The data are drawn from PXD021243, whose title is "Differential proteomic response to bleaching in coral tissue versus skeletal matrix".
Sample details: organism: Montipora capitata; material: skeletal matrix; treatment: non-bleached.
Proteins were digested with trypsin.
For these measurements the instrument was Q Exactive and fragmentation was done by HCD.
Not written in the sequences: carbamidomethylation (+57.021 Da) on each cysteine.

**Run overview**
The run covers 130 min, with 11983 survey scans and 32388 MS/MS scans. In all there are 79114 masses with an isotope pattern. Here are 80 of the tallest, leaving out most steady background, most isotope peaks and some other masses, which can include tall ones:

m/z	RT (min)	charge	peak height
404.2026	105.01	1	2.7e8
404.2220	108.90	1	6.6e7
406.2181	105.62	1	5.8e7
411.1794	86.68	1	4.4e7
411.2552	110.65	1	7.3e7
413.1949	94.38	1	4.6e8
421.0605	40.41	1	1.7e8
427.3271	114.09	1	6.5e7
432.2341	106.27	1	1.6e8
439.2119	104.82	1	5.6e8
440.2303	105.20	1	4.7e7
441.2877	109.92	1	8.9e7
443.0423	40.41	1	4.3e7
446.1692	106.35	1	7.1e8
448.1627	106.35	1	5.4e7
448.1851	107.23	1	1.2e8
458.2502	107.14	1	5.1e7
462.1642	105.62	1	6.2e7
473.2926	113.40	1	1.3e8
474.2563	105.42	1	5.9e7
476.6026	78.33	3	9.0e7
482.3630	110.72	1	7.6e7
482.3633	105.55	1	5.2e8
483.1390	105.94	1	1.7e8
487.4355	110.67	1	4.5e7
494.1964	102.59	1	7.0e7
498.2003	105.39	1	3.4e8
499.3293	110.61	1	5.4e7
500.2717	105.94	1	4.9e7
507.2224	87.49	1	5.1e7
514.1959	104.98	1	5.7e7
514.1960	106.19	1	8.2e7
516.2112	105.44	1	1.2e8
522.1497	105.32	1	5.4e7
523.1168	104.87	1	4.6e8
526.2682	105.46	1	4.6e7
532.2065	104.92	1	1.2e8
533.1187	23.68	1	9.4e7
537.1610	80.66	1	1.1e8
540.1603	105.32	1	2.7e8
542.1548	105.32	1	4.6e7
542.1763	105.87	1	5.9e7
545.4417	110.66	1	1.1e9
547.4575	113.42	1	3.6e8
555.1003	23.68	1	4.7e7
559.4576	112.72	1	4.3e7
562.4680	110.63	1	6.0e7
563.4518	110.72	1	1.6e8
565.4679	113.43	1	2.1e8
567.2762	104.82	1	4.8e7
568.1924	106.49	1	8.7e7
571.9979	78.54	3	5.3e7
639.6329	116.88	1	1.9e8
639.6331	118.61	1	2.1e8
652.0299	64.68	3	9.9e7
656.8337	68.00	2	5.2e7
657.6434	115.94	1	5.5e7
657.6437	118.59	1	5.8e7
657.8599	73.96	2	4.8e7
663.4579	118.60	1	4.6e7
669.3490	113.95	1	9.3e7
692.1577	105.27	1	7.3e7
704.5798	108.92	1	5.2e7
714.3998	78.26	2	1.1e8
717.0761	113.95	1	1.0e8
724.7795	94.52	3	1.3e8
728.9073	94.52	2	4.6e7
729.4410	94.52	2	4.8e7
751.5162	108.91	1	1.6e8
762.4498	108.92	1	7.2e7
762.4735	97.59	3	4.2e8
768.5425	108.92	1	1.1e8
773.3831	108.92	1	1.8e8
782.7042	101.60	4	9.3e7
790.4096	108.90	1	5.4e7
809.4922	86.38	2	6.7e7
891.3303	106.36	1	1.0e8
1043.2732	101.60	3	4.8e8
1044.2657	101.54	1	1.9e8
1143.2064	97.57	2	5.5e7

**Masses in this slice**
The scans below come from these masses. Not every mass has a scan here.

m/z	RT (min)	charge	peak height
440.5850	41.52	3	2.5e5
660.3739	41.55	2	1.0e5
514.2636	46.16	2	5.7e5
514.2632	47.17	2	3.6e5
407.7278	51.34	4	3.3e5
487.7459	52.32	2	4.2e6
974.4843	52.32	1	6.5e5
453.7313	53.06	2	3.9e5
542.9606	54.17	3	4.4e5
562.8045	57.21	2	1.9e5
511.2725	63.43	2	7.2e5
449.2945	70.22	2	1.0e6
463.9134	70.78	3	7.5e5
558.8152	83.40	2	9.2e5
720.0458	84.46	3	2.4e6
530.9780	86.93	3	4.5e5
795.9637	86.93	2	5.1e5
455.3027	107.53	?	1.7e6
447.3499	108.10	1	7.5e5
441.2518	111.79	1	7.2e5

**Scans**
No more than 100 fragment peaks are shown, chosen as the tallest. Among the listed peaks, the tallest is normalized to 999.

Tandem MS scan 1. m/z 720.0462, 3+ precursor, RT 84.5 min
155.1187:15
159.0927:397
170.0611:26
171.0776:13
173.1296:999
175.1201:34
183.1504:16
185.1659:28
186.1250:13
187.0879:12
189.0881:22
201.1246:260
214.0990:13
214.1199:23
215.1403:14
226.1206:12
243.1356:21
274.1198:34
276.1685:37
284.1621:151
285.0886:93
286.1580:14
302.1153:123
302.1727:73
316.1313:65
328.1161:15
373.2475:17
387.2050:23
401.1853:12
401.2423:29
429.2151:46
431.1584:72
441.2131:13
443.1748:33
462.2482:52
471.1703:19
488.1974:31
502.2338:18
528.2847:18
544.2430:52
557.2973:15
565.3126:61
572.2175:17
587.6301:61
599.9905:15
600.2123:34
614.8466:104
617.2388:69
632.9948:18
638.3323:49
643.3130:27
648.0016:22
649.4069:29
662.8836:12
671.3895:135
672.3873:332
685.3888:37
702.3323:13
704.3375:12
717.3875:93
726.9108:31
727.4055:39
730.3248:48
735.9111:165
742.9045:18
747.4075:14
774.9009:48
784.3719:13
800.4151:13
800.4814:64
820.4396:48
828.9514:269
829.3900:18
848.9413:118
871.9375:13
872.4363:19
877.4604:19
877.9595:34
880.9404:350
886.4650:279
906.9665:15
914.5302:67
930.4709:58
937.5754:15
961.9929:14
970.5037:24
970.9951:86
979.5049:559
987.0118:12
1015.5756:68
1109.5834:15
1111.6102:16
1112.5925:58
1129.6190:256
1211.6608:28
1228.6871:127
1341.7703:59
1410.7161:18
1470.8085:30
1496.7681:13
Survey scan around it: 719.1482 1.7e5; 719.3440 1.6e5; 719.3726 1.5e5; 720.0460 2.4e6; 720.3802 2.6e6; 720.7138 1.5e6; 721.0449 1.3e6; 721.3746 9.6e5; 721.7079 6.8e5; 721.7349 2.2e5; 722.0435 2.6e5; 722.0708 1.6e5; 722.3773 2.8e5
Annotation: 175.1201 [y1], 276.1685 [y2], 462.2482 [y3], 672.3873 [y5], 800.4814 [y6], 914.5302 [y7], 1015.5756 [y8], 1129.6190 [y9], 565.3126 [y9^2+], 1228.6871 [y10], 614.8466 [y10^2+], 1341.7703 [y11], 671.3895 [y11^2+], 1470.8085 [y12], 735.9111 [y12^2+], 828.9514 [y13^2+], 886.4650 [y14^2+], 979.5049 [y15^2+], 201.1246 [b2], 387.2050 [b3], 502.2338 [b4], 848.9413 [b14^2+], 1111.6102 [y9-H2O], 1112.5925 [y9-NH3], 1211.6608 [y10-NH3], 726.9108 [y12-H2O^2+], 820.4396 [y13-NH3^2+], 877.4604 [y14-H2O^2+], 877.9595 [y14-NH3^2+], 970.5037 [y15-H2O^2+], 970.9951 [y15-NH3^2+], 173.1296 [a2], 186.1250 [int. VN-CO], 214.1199 [int. VN], 215.1403 [int. EL-CO], 243.1356 [int. EL], 274.1198 [int. WD-CO], 286.1580 [int. VW], 302.1153 [int. WD], 316.1313 [int. WE], 401.1853 [int. VWD], 429.2151 [int. WEL], 431.1584 [int. DWE], 488.1974 [int. WDW], 528.2847 [int. WELV], 544.2430 [int. DWEL], 617.2388 [int. WDWE], 159.0927 [immonium W]
Best hit: TVWDWELVNTNKPIWTR 99%

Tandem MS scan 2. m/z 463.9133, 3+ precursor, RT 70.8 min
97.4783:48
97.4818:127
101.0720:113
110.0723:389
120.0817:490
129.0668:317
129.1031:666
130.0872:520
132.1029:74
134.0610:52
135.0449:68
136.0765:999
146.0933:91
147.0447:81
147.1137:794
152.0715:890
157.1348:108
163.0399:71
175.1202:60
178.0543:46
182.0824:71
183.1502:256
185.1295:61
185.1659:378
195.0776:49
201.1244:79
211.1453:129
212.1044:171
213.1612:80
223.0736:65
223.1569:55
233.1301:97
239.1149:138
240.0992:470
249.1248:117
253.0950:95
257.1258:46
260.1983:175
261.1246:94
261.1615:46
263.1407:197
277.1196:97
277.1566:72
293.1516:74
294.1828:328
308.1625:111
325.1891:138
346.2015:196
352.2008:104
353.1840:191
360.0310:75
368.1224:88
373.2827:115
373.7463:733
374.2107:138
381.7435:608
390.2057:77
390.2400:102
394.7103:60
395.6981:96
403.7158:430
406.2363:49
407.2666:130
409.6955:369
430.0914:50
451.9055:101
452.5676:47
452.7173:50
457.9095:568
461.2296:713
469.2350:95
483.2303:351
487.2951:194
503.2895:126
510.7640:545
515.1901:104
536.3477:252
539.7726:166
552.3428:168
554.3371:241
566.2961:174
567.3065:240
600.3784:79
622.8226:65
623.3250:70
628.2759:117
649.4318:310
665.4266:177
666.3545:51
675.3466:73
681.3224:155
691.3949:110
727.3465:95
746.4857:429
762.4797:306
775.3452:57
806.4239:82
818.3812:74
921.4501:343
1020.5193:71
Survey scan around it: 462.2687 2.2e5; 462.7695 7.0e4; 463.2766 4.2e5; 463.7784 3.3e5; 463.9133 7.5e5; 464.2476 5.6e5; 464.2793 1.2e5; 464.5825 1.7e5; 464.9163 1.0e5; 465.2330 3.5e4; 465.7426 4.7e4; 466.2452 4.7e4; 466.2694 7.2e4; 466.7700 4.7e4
Annotation: 147.1137 [y1], 294.1828 [y2], 407.2666 [y3], 554.3371 [y4], 691.3949 [y5], 346.2015 [y5^2+], 806.4239 [y6], 403.7158 [y6^2+], 921.4501 [y7], 461.2296 [y7^2+], 1020.5193 [y8], 510.7640 [y8^2+], 567.3065 [y9^2+], 257.1258 [b2], 129.1031 [y1-H2O], 130.0872 [y1-NH3], 277.1566 [y2-NH3], 390.2400 [y3-NH3], 394.7103 [y6-H2O^2+], 452.7173 [y7-NH3^2+], 622.8226 [y10-NH3^2+], 239.1149 [b2-H2O], 240.0992 [b2-NH3], 352.2008 [b3-H2O], 353.1840 [b3-NH3], 566.2961 [b5-H2O], 681.3224 [b6-H2O], 818.3812 [b7-H2O], 409.6955 [b7-H2O^2+], 483.2303 [b8-H2O^2+], 539.7726 [b9-H2O^2+], 101.0720 [a1], 457.9095 [p-H2O^3+], 185.1659 [int. LV-CO], 213.1612 [int. LV], 253.0950 [int. DH], 261.1615 [int. FL], 368.1224 [int. N(deam)DH], 515.1901 [int. N(deam)DHF], 110.0723 [immonium H], 120.0817 [immonium F], 623.3250 [y10-NH3^2+ isotope]
Best hit: QQLVN(deam)DHFLFK 99%

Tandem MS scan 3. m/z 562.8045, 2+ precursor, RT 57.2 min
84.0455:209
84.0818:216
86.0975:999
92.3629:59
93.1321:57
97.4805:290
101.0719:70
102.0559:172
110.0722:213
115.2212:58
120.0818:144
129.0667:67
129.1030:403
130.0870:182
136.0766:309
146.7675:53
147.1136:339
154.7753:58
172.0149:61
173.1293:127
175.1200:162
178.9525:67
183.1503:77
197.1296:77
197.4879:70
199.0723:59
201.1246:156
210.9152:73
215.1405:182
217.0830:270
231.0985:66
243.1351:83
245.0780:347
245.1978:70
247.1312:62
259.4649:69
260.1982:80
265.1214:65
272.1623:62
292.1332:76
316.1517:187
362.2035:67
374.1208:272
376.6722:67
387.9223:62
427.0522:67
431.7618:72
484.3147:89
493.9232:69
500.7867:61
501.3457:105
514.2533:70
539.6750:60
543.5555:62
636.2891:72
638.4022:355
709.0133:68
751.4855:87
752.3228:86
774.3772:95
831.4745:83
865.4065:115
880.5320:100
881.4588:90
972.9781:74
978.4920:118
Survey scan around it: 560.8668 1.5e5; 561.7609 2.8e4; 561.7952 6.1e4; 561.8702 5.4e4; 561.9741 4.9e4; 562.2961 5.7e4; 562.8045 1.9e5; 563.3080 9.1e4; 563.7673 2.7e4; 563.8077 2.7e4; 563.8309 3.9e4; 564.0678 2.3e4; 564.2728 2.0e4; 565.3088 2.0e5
Annotation: 147.1136 [y1], 260.1982 [y2], 501.3457 [y4], 638.4022 [y5], 751.4855 [y6], 880.5320 [y7], 245.0780 [b2], 374.1208 [b3], 752.3228 [b6], 865.4065 [b7], 978.4920 [b8], 129.1030 [y1-H2O], 130.0870 [y1-NH3], 484.3147 [y4-NH3], 431.7618 [y7-H2O^2+], 217.0830 [a2], 215.1405 [int. EL-CO], 243.1351 [int. EL], 84.0455 [immonium E-H2O], 84.0818 [immonium K-NH3], 86.0975 [immonium L/I], 101.0719 [immonium Q], 102.0559 [immonium E], 110.0722 [immonium H]
Best hit: DEELHQLLK 99%

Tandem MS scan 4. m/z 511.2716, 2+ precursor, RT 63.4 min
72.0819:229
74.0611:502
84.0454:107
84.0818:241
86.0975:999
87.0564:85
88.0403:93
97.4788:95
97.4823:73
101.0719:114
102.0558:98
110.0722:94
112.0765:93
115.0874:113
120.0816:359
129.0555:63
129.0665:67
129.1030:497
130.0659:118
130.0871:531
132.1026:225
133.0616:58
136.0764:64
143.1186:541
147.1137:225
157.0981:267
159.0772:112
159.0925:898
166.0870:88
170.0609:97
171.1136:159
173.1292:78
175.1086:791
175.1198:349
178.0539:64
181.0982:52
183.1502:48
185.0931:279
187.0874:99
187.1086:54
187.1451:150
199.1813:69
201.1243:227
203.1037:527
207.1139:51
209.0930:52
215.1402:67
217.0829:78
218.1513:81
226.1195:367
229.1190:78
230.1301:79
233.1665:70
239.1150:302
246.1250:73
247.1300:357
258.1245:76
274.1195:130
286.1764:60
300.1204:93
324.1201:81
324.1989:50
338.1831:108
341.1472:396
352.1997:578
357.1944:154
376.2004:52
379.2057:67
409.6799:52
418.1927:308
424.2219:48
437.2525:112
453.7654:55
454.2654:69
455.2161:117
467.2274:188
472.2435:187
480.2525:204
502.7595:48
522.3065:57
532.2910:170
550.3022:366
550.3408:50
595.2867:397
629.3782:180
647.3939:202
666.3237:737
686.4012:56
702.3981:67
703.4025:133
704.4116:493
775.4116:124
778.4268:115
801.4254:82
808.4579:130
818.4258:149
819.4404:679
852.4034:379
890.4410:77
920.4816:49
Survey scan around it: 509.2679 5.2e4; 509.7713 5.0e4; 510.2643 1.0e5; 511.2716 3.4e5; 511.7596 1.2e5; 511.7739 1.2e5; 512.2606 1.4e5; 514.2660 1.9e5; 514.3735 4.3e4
Annotation: 132.1026 [y1], 247.1300 [y2], 472.2435 [y4], 920.4816 [y8], 239.1150 [b2], 352.1997 [b3], 550.3022 [b5], 775.4116 [b7], 890.4410 [b8], 229.1190 [y2-H2O], 455.2161 [y4-NH3], 532.2910 [b5-H2O], 379.2057 [b7-H2O^2+], 74.0611 [a1], 522.3065 [a5], 502.7595 [p-NH3^2+], 341.1472 [int. PQD], 424.2219 [int. PTPQ], 84.0454 [immonium Q-NH3], 86.0975 [immonium L/I], 88.0403 [immonium D], 101.0719 [immonium Q], 110.0722 [immonium H]
Best hit: THLPTPQDL 99%

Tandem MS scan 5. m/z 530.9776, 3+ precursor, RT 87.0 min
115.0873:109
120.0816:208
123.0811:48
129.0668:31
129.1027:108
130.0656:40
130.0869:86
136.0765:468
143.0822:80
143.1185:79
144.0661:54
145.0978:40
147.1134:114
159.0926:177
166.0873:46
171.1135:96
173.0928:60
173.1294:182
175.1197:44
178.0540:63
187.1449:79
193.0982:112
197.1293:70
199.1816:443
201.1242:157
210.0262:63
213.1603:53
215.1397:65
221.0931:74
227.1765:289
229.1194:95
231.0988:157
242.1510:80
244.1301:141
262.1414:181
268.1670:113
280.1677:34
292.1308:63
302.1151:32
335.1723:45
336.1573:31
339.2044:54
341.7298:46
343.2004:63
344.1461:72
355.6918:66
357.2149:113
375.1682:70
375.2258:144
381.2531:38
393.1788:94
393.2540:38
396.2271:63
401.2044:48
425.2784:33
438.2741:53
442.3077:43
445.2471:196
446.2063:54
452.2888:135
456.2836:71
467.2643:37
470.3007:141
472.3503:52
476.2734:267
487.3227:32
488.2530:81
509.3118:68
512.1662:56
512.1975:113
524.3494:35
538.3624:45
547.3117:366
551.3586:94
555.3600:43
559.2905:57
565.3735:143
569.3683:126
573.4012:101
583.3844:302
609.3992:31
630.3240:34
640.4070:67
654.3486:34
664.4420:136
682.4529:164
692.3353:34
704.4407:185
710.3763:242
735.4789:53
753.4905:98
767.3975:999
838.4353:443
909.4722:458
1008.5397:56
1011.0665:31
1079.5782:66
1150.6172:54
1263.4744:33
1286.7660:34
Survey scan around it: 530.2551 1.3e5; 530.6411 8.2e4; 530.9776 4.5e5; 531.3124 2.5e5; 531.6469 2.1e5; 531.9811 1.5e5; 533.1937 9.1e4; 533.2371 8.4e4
Annotation: 147.1134 [y1], 262.1414 [y2], 375.2258 [y3], 476.2734 [y4], 547.3117 [y5], 710.3763 [y6], 355.6918 [y6^2+], 767.3975 [y7], 838.4353 [y8], 909.4722 [y9], 1008.5397 [y10], 1079.5782 [y11], 1150.6172 [y12], 227.1765 [b2], 583.3844 [b6], 682.4529 [b7], 753.4905 [b8], 129.1027 [y1-H2O], 130.0869 [y1-NH3], 244.1301 [y2-H2O], 357.2149 [y3-H2O], 565.3735 [b6-H2O], 664.4420 [b7-H2O], 735.4789 [b8-H2O], 199.1816 [a2], 115.0873 [int. AA-CO], 129.0668 [int. AG], 143.0822 [int. AA], 143.1185 [int. AV-CO], 145.0978 [int. TA-CO], 171.1135 [int. AV], 173.0928 [int. TA], 187.1449 [int. LT-CO], 193.0982 [int. GY-CO], 197.1293 [int. LT-H2O], 201.1242 [int. ID-CO], 215.1397 [int. LT], 221.0931 [int. GY], 229.1194 [int. ID], 242.1510 [int. AAV], 292.1308 [int. AGY], 336.1573 [int. YAT], 343.2004 [int. TAAV], 393.1788 [int. GYAT], 401.2044 [int. ATID], 136.0765 [immonium Y]
Best hit: LLLTAAVAAGYATIDK 99%

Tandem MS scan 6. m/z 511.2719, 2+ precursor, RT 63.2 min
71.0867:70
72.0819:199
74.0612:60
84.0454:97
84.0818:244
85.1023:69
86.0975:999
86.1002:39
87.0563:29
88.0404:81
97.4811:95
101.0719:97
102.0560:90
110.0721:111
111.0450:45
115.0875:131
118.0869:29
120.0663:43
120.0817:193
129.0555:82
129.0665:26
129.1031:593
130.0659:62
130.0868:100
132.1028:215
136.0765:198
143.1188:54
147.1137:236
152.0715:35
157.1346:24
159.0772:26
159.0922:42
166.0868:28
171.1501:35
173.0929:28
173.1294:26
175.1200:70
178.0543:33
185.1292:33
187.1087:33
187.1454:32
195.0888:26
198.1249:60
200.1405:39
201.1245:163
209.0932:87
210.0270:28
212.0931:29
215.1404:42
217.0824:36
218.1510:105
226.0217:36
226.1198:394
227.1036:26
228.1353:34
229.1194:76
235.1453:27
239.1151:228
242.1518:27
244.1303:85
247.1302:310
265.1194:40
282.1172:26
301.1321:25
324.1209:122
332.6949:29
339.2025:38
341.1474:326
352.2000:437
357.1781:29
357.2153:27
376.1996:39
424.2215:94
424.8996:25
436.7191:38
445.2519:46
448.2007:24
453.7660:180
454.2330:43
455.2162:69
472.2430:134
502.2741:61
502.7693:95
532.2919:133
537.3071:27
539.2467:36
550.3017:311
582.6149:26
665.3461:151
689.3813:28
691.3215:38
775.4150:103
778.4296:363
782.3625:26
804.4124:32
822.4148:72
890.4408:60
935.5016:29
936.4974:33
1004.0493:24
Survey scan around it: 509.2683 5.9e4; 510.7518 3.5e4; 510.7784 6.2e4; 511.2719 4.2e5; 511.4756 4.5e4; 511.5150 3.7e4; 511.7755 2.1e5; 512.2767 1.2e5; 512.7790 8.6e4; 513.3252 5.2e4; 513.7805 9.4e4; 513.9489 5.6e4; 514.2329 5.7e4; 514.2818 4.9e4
Same precursor as scan 4 and at about the same time. The peaks in common include scan 4's b2, b3, b5, b7, b8, y1, y2 and y4.
Annotation: 132.1028 [y1], 247.1302 [y2], 472.2430 [y4], 239.1151 [b2], 352.2000 [b3], 550.3017 [b5], 775.4150 [b7], 890.4408 [b8], 229.1194 [y2-H2O], 357.1781 [y3-H2O], 454.2330 [y4-H2O], 455.2162 [y4-NH3], 532.2919 [b5-H2O], 436.7191 [b8-H2O^2+], 74.0612 [a1], 341.1474 [int. PQD], 424.2215 [int. PTPQ], 539.2467 [int. PTPQD], 84.0454 [immonium Q-NH3], 86.0975 [immonium L/I], 88.0404 [immonium D], 101.0719 [immonium Q], 110.0721 [immonium H]
Best hit: THLPTPQDL 98%

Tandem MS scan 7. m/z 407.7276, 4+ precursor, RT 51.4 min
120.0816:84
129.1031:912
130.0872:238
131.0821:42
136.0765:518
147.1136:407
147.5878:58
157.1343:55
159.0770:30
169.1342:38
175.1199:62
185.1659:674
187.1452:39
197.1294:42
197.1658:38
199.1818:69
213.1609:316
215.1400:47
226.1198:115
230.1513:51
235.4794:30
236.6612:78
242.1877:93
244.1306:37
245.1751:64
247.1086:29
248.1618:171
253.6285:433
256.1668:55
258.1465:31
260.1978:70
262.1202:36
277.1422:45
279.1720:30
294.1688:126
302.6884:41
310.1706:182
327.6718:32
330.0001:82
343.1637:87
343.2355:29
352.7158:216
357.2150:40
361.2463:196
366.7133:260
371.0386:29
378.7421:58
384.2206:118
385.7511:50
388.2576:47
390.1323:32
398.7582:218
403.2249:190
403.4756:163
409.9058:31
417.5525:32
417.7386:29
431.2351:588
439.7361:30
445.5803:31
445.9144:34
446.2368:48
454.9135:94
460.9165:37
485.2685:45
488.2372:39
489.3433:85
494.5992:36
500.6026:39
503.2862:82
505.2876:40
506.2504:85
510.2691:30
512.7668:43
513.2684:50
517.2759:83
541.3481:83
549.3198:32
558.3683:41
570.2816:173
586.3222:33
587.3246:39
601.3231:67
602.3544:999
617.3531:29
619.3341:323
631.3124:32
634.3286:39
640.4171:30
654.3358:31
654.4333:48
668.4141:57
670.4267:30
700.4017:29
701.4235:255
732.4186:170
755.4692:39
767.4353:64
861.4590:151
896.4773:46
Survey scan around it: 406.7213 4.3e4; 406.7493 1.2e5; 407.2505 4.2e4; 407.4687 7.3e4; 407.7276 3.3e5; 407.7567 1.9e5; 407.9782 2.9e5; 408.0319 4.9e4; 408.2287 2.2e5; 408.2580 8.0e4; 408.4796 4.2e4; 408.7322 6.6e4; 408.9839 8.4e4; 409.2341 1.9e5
Annotation: 147.1136 [y1], 248.1618 [y2], 361.2463 [y3], 489.3433 [y4], 245.1751 [y4^2+], 302.6884 [y5^2+], 767.4353 [y6], 384.2206 [y6^2+], 896.4773 [y7], 505.2876 [y8^2+], 445.5803 [y11^3+], 294.1688 [b2], 147.5878 [b2^2+], 506.2504 [b4], 253.6285 [b4^2+], 619.3341 [b5], 310.1706 [b5^2+], 732.4186 [b6], 366.7133 [b6^2+], 861.4590 [b7], 431.2351 [b7^2+], 512.7668 [b8^2+], 570.2816 [b9^2+], 634.3286 [b10^2+], 460.9165 [b11^3+], 494.5992 [b12^3+], 129.1031 [y1-H2O], 130.0872 [y1-NH3], 230.1513 [y2-H2O], 343.2355 [y3-H2O], 236.6612 [y4-NH3^2+], 439.7361 [y7-H2O^2+], 277.1422 [b2-NH3], 488.2372 [b4-H2O], 601.3231 [b5-H2O], 403.2249 [p-H2O^4+], 403.4756 [p-NH3^4+], 187.1452 [int. LT-CO], 197.1294 [int. LT-H2O], 215.1400 [int. LT], 242.1877 [int. KL], 244.1306 [int. DK], 357.2150 [int. DKL], 136.0765 [immonium Y], 445.9144 [y11^3+ isotope], 513.2684 [b8^2+ isotope]
Best hit: HRPDLIEYDKLTK 99%

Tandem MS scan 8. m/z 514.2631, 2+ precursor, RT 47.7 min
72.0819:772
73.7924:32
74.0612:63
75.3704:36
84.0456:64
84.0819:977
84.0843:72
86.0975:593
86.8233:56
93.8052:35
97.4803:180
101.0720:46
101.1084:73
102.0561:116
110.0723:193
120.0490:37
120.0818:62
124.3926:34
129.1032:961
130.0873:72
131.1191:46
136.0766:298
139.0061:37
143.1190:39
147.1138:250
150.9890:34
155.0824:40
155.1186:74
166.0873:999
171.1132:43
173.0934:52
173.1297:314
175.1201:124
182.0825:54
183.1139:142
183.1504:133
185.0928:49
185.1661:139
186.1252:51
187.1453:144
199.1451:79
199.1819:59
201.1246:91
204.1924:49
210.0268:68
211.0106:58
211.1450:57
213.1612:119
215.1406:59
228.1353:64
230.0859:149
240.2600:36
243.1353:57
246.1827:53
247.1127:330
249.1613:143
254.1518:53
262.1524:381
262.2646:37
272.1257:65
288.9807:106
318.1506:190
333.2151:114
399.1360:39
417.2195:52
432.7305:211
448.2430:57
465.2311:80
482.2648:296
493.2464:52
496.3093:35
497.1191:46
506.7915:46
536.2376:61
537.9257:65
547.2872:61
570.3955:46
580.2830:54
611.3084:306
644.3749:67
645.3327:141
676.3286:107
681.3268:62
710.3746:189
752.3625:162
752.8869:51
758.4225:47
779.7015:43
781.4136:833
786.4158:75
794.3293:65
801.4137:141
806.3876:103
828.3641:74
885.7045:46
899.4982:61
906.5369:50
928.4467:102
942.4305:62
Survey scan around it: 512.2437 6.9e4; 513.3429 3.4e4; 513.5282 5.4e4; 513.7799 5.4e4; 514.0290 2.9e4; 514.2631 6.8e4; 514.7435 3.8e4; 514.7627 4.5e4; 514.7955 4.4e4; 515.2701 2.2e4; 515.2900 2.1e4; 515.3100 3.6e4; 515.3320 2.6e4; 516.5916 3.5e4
Annotation: 175.1201 [y1], 710.3746 [y5], 781.4136 [y6], 247.1127 [b2], 318.1506 [b3], 417.2195 [b4], 580.2830 [b5], 183.1139 [b2-CH4SO], 254.1518 [b3-CH4SO], 120.0490 [a1], 482.2648 [p-CH4SO^2+], 72.0819 [immonium V], 86.0975 [immonium L/I], 136.0766 [immonium Y]
Best hit: M(ox)VAVYLCR 90%

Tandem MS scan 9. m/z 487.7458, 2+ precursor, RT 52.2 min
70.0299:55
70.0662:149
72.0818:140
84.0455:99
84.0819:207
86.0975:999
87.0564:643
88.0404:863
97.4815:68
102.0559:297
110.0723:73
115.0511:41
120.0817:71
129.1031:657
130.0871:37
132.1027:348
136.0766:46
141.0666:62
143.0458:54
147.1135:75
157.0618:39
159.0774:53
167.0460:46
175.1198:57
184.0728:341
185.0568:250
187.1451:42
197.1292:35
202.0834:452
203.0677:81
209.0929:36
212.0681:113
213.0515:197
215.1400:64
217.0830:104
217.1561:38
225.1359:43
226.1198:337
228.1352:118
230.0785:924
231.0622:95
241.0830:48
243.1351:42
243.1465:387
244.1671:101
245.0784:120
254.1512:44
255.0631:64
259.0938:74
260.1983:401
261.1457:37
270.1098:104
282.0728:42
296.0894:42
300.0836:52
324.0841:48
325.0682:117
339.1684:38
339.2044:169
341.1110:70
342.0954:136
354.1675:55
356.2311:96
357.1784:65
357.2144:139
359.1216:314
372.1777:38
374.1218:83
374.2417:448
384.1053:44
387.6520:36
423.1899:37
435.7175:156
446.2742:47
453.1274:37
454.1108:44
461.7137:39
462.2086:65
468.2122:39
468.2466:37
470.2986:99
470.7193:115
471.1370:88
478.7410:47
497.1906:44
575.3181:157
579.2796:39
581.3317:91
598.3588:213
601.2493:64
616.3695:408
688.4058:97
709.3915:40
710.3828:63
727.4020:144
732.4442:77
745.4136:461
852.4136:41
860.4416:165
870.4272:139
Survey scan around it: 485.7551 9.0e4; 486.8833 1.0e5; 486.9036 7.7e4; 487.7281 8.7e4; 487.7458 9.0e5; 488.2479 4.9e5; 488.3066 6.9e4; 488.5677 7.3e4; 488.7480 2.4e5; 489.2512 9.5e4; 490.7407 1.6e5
Annotation: 132.1027 [y1], 260.1983 [y2], 374.2417 [y3], 244.1671 [y4^2+], 616.3695 [y5], 745.4136 [y6], 860.4416 [y7], 230.0785 [b2], 359.1216 [b3], 601.2493 [b5], 356.2311 [y3-H2O], 357.2144 [y3-NH3], 470.2986 [y4-NH3], 598.3588 [y5-H2O], 727.4020 [y6-H2O], 212.0681 [b2-H2O], 213.0515 [b2-NH3], 341.1110 [b3-H2O], 342.0954 [b3-NH3], 471.1370 [b4-NH3], 87.0564 [a1], 202.0834 [a2], 478.7410 [p-H2O^2+], 215.1400 [int. EL-CO], 217.0830 [int. DE-CO], 228.1352 [int. LN], 241.0830 [int. EE-H2O], 243.1351 [int. EL], 243.1465 [int. NK], 245.0784 [int. DE], 259.0938 [int. EE], 339.1684 [int. ELN-H2O], 354.1675 [int. EEL-H2O], 357.1784 [int. ELN], 372.1777 [int. EEL], 374.1218 [int. DEE], 84.0455 [immonium E-H2O], 84.0819 [immonium K-NH3], 86.0975 [immonium L/I], 88.0404 [immonium D], 102.0559 [immonium E]
Best hit: NDEELNKL 99%

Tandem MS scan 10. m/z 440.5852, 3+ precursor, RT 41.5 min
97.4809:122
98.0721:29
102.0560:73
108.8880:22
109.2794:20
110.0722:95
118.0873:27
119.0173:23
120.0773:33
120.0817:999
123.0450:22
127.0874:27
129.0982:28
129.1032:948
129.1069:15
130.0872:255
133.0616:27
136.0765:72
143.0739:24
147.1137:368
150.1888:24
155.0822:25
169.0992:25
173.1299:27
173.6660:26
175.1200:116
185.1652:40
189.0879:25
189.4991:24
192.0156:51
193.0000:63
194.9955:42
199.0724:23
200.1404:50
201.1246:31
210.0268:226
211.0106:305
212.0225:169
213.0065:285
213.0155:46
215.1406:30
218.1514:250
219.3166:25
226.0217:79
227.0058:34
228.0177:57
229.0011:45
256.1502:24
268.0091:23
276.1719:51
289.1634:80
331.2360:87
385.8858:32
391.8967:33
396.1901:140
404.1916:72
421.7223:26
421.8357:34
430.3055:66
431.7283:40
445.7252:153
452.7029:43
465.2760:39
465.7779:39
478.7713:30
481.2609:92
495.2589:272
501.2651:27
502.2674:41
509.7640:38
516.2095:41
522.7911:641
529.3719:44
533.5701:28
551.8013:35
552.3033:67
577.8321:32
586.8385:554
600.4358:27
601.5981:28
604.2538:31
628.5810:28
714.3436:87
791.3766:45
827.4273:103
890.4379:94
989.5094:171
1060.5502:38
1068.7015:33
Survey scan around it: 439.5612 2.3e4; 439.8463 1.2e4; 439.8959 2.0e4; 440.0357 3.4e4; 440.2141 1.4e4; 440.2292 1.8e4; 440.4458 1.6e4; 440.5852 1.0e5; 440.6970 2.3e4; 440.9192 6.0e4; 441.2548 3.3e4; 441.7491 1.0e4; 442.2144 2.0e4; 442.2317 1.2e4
Annotation: 147.1137 [y1], 218.1514 [y2], 331.2360 [y3], 430.3055 [y4], 529.3719 [y5], 465.2760 [y8^2+], 522.7911 [y9^2+], 586.8385 [y10^2+], 276.1719 [b2], 791.3766 [b6], 396.1901 [b6^2+], 890.4379 [b7], 445.7252 [b7^2+], 989.5094 [b8], 495.2589 [b8^2+], 551.8013 [b9^2+], 129.1032 [y1-H2O], 130.0872 [y1-NH3], 200.1404 [y2-H2O], 201.1246 [y2-NH3], 577.8321 [y10-H2O^2+], 516.2095 [int. DRED], 102.0560 [immonium E], 120.0817 [immonium F], 465.7779 [y8^2+ isotope]
Best hit: FKDREDVVIAK 99%

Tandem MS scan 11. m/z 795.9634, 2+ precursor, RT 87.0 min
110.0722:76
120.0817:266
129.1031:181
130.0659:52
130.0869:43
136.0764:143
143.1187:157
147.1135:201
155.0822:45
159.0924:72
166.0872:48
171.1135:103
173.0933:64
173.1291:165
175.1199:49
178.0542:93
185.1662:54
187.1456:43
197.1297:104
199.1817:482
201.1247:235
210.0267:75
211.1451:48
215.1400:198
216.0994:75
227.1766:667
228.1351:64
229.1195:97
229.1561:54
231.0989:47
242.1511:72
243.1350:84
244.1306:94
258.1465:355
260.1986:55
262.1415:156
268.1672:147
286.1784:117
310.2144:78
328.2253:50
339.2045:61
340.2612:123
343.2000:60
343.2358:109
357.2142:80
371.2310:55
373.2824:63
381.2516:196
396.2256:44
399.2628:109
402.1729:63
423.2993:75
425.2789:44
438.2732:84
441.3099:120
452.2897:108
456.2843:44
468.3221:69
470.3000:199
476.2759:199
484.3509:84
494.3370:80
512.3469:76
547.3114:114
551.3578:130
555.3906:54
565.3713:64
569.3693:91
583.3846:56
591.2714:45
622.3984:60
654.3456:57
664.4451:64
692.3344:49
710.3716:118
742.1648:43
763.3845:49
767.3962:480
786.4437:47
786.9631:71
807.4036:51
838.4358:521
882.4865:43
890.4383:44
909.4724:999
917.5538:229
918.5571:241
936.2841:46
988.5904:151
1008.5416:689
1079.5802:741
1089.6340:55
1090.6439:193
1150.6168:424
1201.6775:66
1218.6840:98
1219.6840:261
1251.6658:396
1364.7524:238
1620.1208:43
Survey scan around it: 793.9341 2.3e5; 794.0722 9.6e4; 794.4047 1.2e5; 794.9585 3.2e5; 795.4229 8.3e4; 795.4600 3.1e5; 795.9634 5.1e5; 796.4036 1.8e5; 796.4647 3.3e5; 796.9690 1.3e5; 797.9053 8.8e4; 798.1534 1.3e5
Same neutral mass as scan 5, in a different charge state and at about the same time. Recurring here: scan 5's y5, y6, y7, y8, y9, y10, y11 and y12.
Annotation: 147.1135 [y1], 262.1415 [y2], 476.2759 [y4], 547.3114 [y5], 710.3716 [y6], 767.3962 [y7], 838.4358 [y8], 909.4724 [y9], 1008.5416 [y10], 1079.5802 [y11], 1150.6168 [y12], 1251.6658 [y13], 1364.7524 [y14], 227.1766 [b2], 340.2612 [b3], 441.3099 [b4], 512.3469 [b5], 583.3846 [b6], 129.1031 [y1-H2O], 130.0869 [y1-NH3], 244.1306 [y2-H2O], 357.2142 [y3-H2O], 423.2993 [b4-H2O], 494.3370 [b5-H2O], 565.3713 [b6-H2O], 664.4451 [b7-H2O], 199.1817 [a2], 484.3509 [a5], 555.3906 [a6], 786.9631 [p-H2O^2+], 143.1187 [int. AV-CO], 155.0822 [int. TA-H2O], 171.1135 [int. AV], 173.0933 [int. TA], 187.1456 [int. LT-CO], 197.1297 [int. LT-H2O], 201.1247 [int. ID-CO], 215.1400 [int. LT], 229.1195 [int. ID], 242.1511 [int. AAV], 268.1672 [int. LTA-H2O], 286.1784 [int. LTA], 310.2144 [int. LLT-H2O], 328.2253 [int. LLT], 343.2000 [int. TAAV], 399.2628 [int. LLTA], 136.0764 [immonium Y]
Best hit: LLLTAAVAAGYATIDK 99%

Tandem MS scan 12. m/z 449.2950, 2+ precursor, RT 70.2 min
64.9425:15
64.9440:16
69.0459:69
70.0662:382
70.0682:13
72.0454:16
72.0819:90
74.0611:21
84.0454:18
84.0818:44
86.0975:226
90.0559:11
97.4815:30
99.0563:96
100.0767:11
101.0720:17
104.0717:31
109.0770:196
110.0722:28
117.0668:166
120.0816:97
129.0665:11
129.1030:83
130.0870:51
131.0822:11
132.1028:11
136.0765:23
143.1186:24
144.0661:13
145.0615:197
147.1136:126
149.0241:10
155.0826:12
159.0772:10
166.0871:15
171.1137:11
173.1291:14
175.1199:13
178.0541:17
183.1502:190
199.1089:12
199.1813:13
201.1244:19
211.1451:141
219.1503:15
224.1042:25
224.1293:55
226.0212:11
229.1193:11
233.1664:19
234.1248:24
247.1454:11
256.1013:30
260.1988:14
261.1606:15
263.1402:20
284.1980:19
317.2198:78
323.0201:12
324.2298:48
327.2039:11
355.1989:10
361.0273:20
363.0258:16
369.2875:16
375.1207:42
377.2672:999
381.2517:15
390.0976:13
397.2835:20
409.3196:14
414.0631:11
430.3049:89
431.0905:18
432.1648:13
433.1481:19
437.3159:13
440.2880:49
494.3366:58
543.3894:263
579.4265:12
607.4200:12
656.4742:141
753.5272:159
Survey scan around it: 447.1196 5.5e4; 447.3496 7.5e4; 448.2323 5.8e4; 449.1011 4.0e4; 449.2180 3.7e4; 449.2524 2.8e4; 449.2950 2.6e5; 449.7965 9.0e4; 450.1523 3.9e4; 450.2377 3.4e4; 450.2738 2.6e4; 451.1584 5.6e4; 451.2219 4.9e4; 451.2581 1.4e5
Annotation: 147.1136 [y1], 260.1988 [y2], 317.2198 [y3], 430.3049 [y4], 543.3894 [y5], 656.4742 [y6], 753.5272 [y7], 377.2672 [y7^2+], 145.0615 [b2], 355.1989 [b4], 129.1030 [y1-H2O], 130.0870 [y1-NH3], 224.1042 [b3-H2O], 117.0668 [a2], 327.2039 [a4], 440.2880 [p-H2O^2+], 143.1186 [int. IG-CO], 171.1137 [int. IG], 183.1502 [int. PL-CO], 211.1451 [int. PL], 284.1980 [int. LIG], 324.2298 [int. PLL], 397.2835 [int. LLIG], 437.3159 [int. PLLI], 494.3366 [int. PLLIG], 607.4200 [int. PLLIGI], 70.0662 [immonium P], 84.0818 [immonium K-NH3], 86.0975 [immonium L/I]
Best hit: GSPLLIGIK 99%

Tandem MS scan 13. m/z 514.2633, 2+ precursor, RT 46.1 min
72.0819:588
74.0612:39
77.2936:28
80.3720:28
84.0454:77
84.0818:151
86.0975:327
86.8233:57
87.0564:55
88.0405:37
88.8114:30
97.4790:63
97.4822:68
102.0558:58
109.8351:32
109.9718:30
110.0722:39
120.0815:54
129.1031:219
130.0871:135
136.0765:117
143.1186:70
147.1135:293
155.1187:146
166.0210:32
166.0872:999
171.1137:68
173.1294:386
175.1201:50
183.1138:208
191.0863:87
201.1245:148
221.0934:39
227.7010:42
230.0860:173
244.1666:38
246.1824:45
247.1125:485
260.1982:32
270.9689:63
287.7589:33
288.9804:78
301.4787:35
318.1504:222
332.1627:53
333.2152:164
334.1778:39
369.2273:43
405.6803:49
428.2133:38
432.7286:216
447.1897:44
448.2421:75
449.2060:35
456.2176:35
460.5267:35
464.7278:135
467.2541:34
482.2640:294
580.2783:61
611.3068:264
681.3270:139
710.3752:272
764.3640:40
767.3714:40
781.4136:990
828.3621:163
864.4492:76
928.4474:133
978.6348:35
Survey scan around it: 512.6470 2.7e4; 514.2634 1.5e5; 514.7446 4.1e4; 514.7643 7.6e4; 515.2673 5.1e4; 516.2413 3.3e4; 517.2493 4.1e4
Same precursor as scan 8, but 2 min earlier. The peaks in common include scan 8's b2, b3, b5, y1, y5 and y6.
Annotation: 175.1201 [y1], 448.2421 [y3], 611.3068 [y4], 710.3752 [y5], 781.4136 [y6], 247.1125 [b2], 318.1504 [b3], 580.2783 [b5], 764.3640 [y6-NH3], 183.1138 [b2-CH4SO], 482.2640 [p-CH4SO^2+], 334.1778 [int. AVY], 72.0819 [immonium V], 86.0975 [immonium L/I], 136.0765 [immonium Y]
Best hit: M(ox)VAVYLCR 80%; or VM(ox)AVYLCR 10%

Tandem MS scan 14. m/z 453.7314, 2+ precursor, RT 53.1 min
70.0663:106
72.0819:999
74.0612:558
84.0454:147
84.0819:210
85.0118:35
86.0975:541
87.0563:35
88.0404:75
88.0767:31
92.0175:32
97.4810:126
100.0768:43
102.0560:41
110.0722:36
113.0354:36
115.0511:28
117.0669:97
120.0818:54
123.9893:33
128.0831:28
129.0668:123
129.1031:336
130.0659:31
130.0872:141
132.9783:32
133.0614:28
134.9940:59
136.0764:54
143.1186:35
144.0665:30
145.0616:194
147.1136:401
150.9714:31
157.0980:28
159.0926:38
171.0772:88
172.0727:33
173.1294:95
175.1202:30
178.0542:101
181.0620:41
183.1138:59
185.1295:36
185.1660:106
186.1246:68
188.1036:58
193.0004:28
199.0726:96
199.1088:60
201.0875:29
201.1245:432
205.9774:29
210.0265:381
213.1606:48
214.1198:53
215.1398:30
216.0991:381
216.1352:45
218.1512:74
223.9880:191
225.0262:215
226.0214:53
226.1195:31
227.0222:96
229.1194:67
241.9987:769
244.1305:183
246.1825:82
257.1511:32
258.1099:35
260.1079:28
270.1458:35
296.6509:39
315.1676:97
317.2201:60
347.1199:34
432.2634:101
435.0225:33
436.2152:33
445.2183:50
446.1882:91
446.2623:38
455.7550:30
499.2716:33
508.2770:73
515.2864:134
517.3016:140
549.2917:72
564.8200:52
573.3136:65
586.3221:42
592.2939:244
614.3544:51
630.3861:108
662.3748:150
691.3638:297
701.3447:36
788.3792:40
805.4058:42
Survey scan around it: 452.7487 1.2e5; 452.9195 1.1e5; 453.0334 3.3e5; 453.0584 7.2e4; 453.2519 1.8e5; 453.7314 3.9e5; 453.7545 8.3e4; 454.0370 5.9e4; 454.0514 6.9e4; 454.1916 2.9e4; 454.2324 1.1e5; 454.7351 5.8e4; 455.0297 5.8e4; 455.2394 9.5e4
Annotation: 147.1136 [y1], 246.1825 [y2], 432.2634 [y3], 592.2939 [y4], 296.6509 [y4^2+], 691.3638 [y5], 805.4058 [y6], 216.0991 [b2], 315.1676 [b3], 129.1031 [y1-H2O], 130.0872 [y1-NH3], 788.3792 [y6-NH3], 199.0726 [b2-NH3], 74.0612 [a1], 188.1036 [a2], 445.2183 [p-NH3^2+], 446.1882 [int. VCW], 72.0819 [immonium V], 84.0819 [immonium K-NH3], 87.0563 [immonium N], 159.0926 [immonium W]
Best hit: TNVCWVK 99%

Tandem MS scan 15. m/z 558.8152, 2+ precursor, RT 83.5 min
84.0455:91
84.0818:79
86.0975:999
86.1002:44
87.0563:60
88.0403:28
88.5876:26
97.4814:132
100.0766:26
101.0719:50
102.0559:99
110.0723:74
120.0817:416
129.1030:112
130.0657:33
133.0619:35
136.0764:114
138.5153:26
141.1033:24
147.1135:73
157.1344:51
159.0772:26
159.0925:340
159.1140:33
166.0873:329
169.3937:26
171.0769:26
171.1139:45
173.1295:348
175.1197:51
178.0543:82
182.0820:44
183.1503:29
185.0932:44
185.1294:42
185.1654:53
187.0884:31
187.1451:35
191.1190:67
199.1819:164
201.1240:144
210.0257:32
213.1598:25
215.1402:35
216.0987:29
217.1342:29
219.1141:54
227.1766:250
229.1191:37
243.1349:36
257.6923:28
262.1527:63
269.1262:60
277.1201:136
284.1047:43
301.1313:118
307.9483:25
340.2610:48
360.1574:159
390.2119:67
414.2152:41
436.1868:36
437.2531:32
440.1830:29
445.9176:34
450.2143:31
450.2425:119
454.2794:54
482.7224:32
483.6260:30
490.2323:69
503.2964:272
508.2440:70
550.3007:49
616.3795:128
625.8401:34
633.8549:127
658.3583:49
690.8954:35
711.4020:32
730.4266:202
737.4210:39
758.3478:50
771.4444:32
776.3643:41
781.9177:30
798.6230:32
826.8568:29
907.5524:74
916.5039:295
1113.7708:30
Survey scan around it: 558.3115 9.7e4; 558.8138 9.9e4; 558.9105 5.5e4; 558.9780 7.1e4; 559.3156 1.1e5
Annotation: 175.1197 [y1], 262.1527 [y2], 390.2119 [y3], 503.2964 [y4], 616.3795 [y5], 730.4266 [y6], 916.5039 [y7], 201.1240 [b2], 450.2425 [y7-NH3^2+], 173.1295 [a2], 550.3007 [p-NH3^2+], 414.2152 [int. LWN], 84.0455 [immonium Q-NH3], 86.0975 [immonium L/I], 87.0563 [immonium N], 101.0719 [immonium Q], 159.0925 [immonium W]
Best hit: SLWNILQSR 98%

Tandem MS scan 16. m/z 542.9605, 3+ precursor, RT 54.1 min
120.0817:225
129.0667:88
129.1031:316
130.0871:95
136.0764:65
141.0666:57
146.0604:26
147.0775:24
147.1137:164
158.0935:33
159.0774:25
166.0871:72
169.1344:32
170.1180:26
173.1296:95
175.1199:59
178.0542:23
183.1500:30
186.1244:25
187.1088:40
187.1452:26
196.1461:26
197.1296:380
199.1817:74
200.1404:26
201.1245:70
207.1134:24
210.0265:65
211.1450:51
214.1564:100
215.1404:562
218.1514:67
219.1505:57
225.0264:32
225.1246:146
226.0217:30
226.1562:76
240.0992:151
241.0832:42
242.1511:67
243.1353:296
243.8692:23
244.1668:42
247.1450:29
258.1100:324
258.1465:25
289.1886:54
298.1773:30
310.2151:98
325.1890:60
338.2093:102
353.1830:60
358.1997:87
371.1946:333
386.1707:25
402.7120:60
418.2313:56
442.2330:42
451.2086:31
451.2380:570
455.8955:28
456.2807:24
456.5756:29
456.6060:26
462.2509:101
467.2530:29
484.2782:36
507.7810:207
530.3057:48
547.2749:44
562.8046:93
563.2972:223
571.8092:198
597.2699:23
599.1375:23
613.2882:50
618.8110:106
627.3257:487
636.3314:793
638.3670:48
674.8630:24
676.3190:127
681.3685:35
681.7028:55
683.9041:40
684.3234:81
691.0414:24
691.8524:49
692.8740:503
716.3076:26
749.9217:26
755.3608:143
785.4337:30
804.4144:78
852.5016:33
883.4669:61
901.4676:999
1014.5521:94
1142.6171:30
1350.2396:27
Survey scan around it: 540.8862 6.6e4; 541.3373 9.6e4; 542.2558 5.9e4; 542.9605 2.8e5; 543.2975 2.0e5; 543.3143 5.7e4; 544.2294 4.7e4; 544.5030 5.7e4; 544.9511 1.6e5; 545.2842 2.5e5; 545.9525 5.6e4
Annotation: -
Best hit: unknown

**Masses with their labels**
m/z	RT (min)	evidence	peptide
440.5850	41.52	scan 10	FKDREDVVIAK
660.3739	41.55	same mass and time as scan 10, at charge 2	FKDREDVVIAK
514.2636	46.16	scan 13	M(ox)VAVYLCR (uncertain)
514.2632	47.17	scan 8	M(ox)VAVYLCR
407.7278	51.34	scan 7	HRPDLIEYDKLTK
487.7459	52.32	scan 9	NDEELNKL
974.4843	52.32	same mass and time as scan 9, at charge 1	NDEELNKL
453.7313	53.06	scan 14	TNVCWVK
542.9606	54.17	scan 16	unknown
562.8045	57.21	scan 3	DEELHQLLK
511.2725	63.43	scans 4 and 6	THLPTPQDL
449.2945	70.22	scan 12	GSPLLIGIK
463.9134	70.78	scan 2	QQLVN(deam)DHFLFK
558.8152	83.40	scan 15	SLWNILQSR
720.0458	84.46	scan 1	TVWDWELVNTNKPIWTR
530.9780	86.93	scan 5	LLLTAAVAAGYATIDK
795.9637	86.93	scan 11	LLLTAAVAAGYATIDK
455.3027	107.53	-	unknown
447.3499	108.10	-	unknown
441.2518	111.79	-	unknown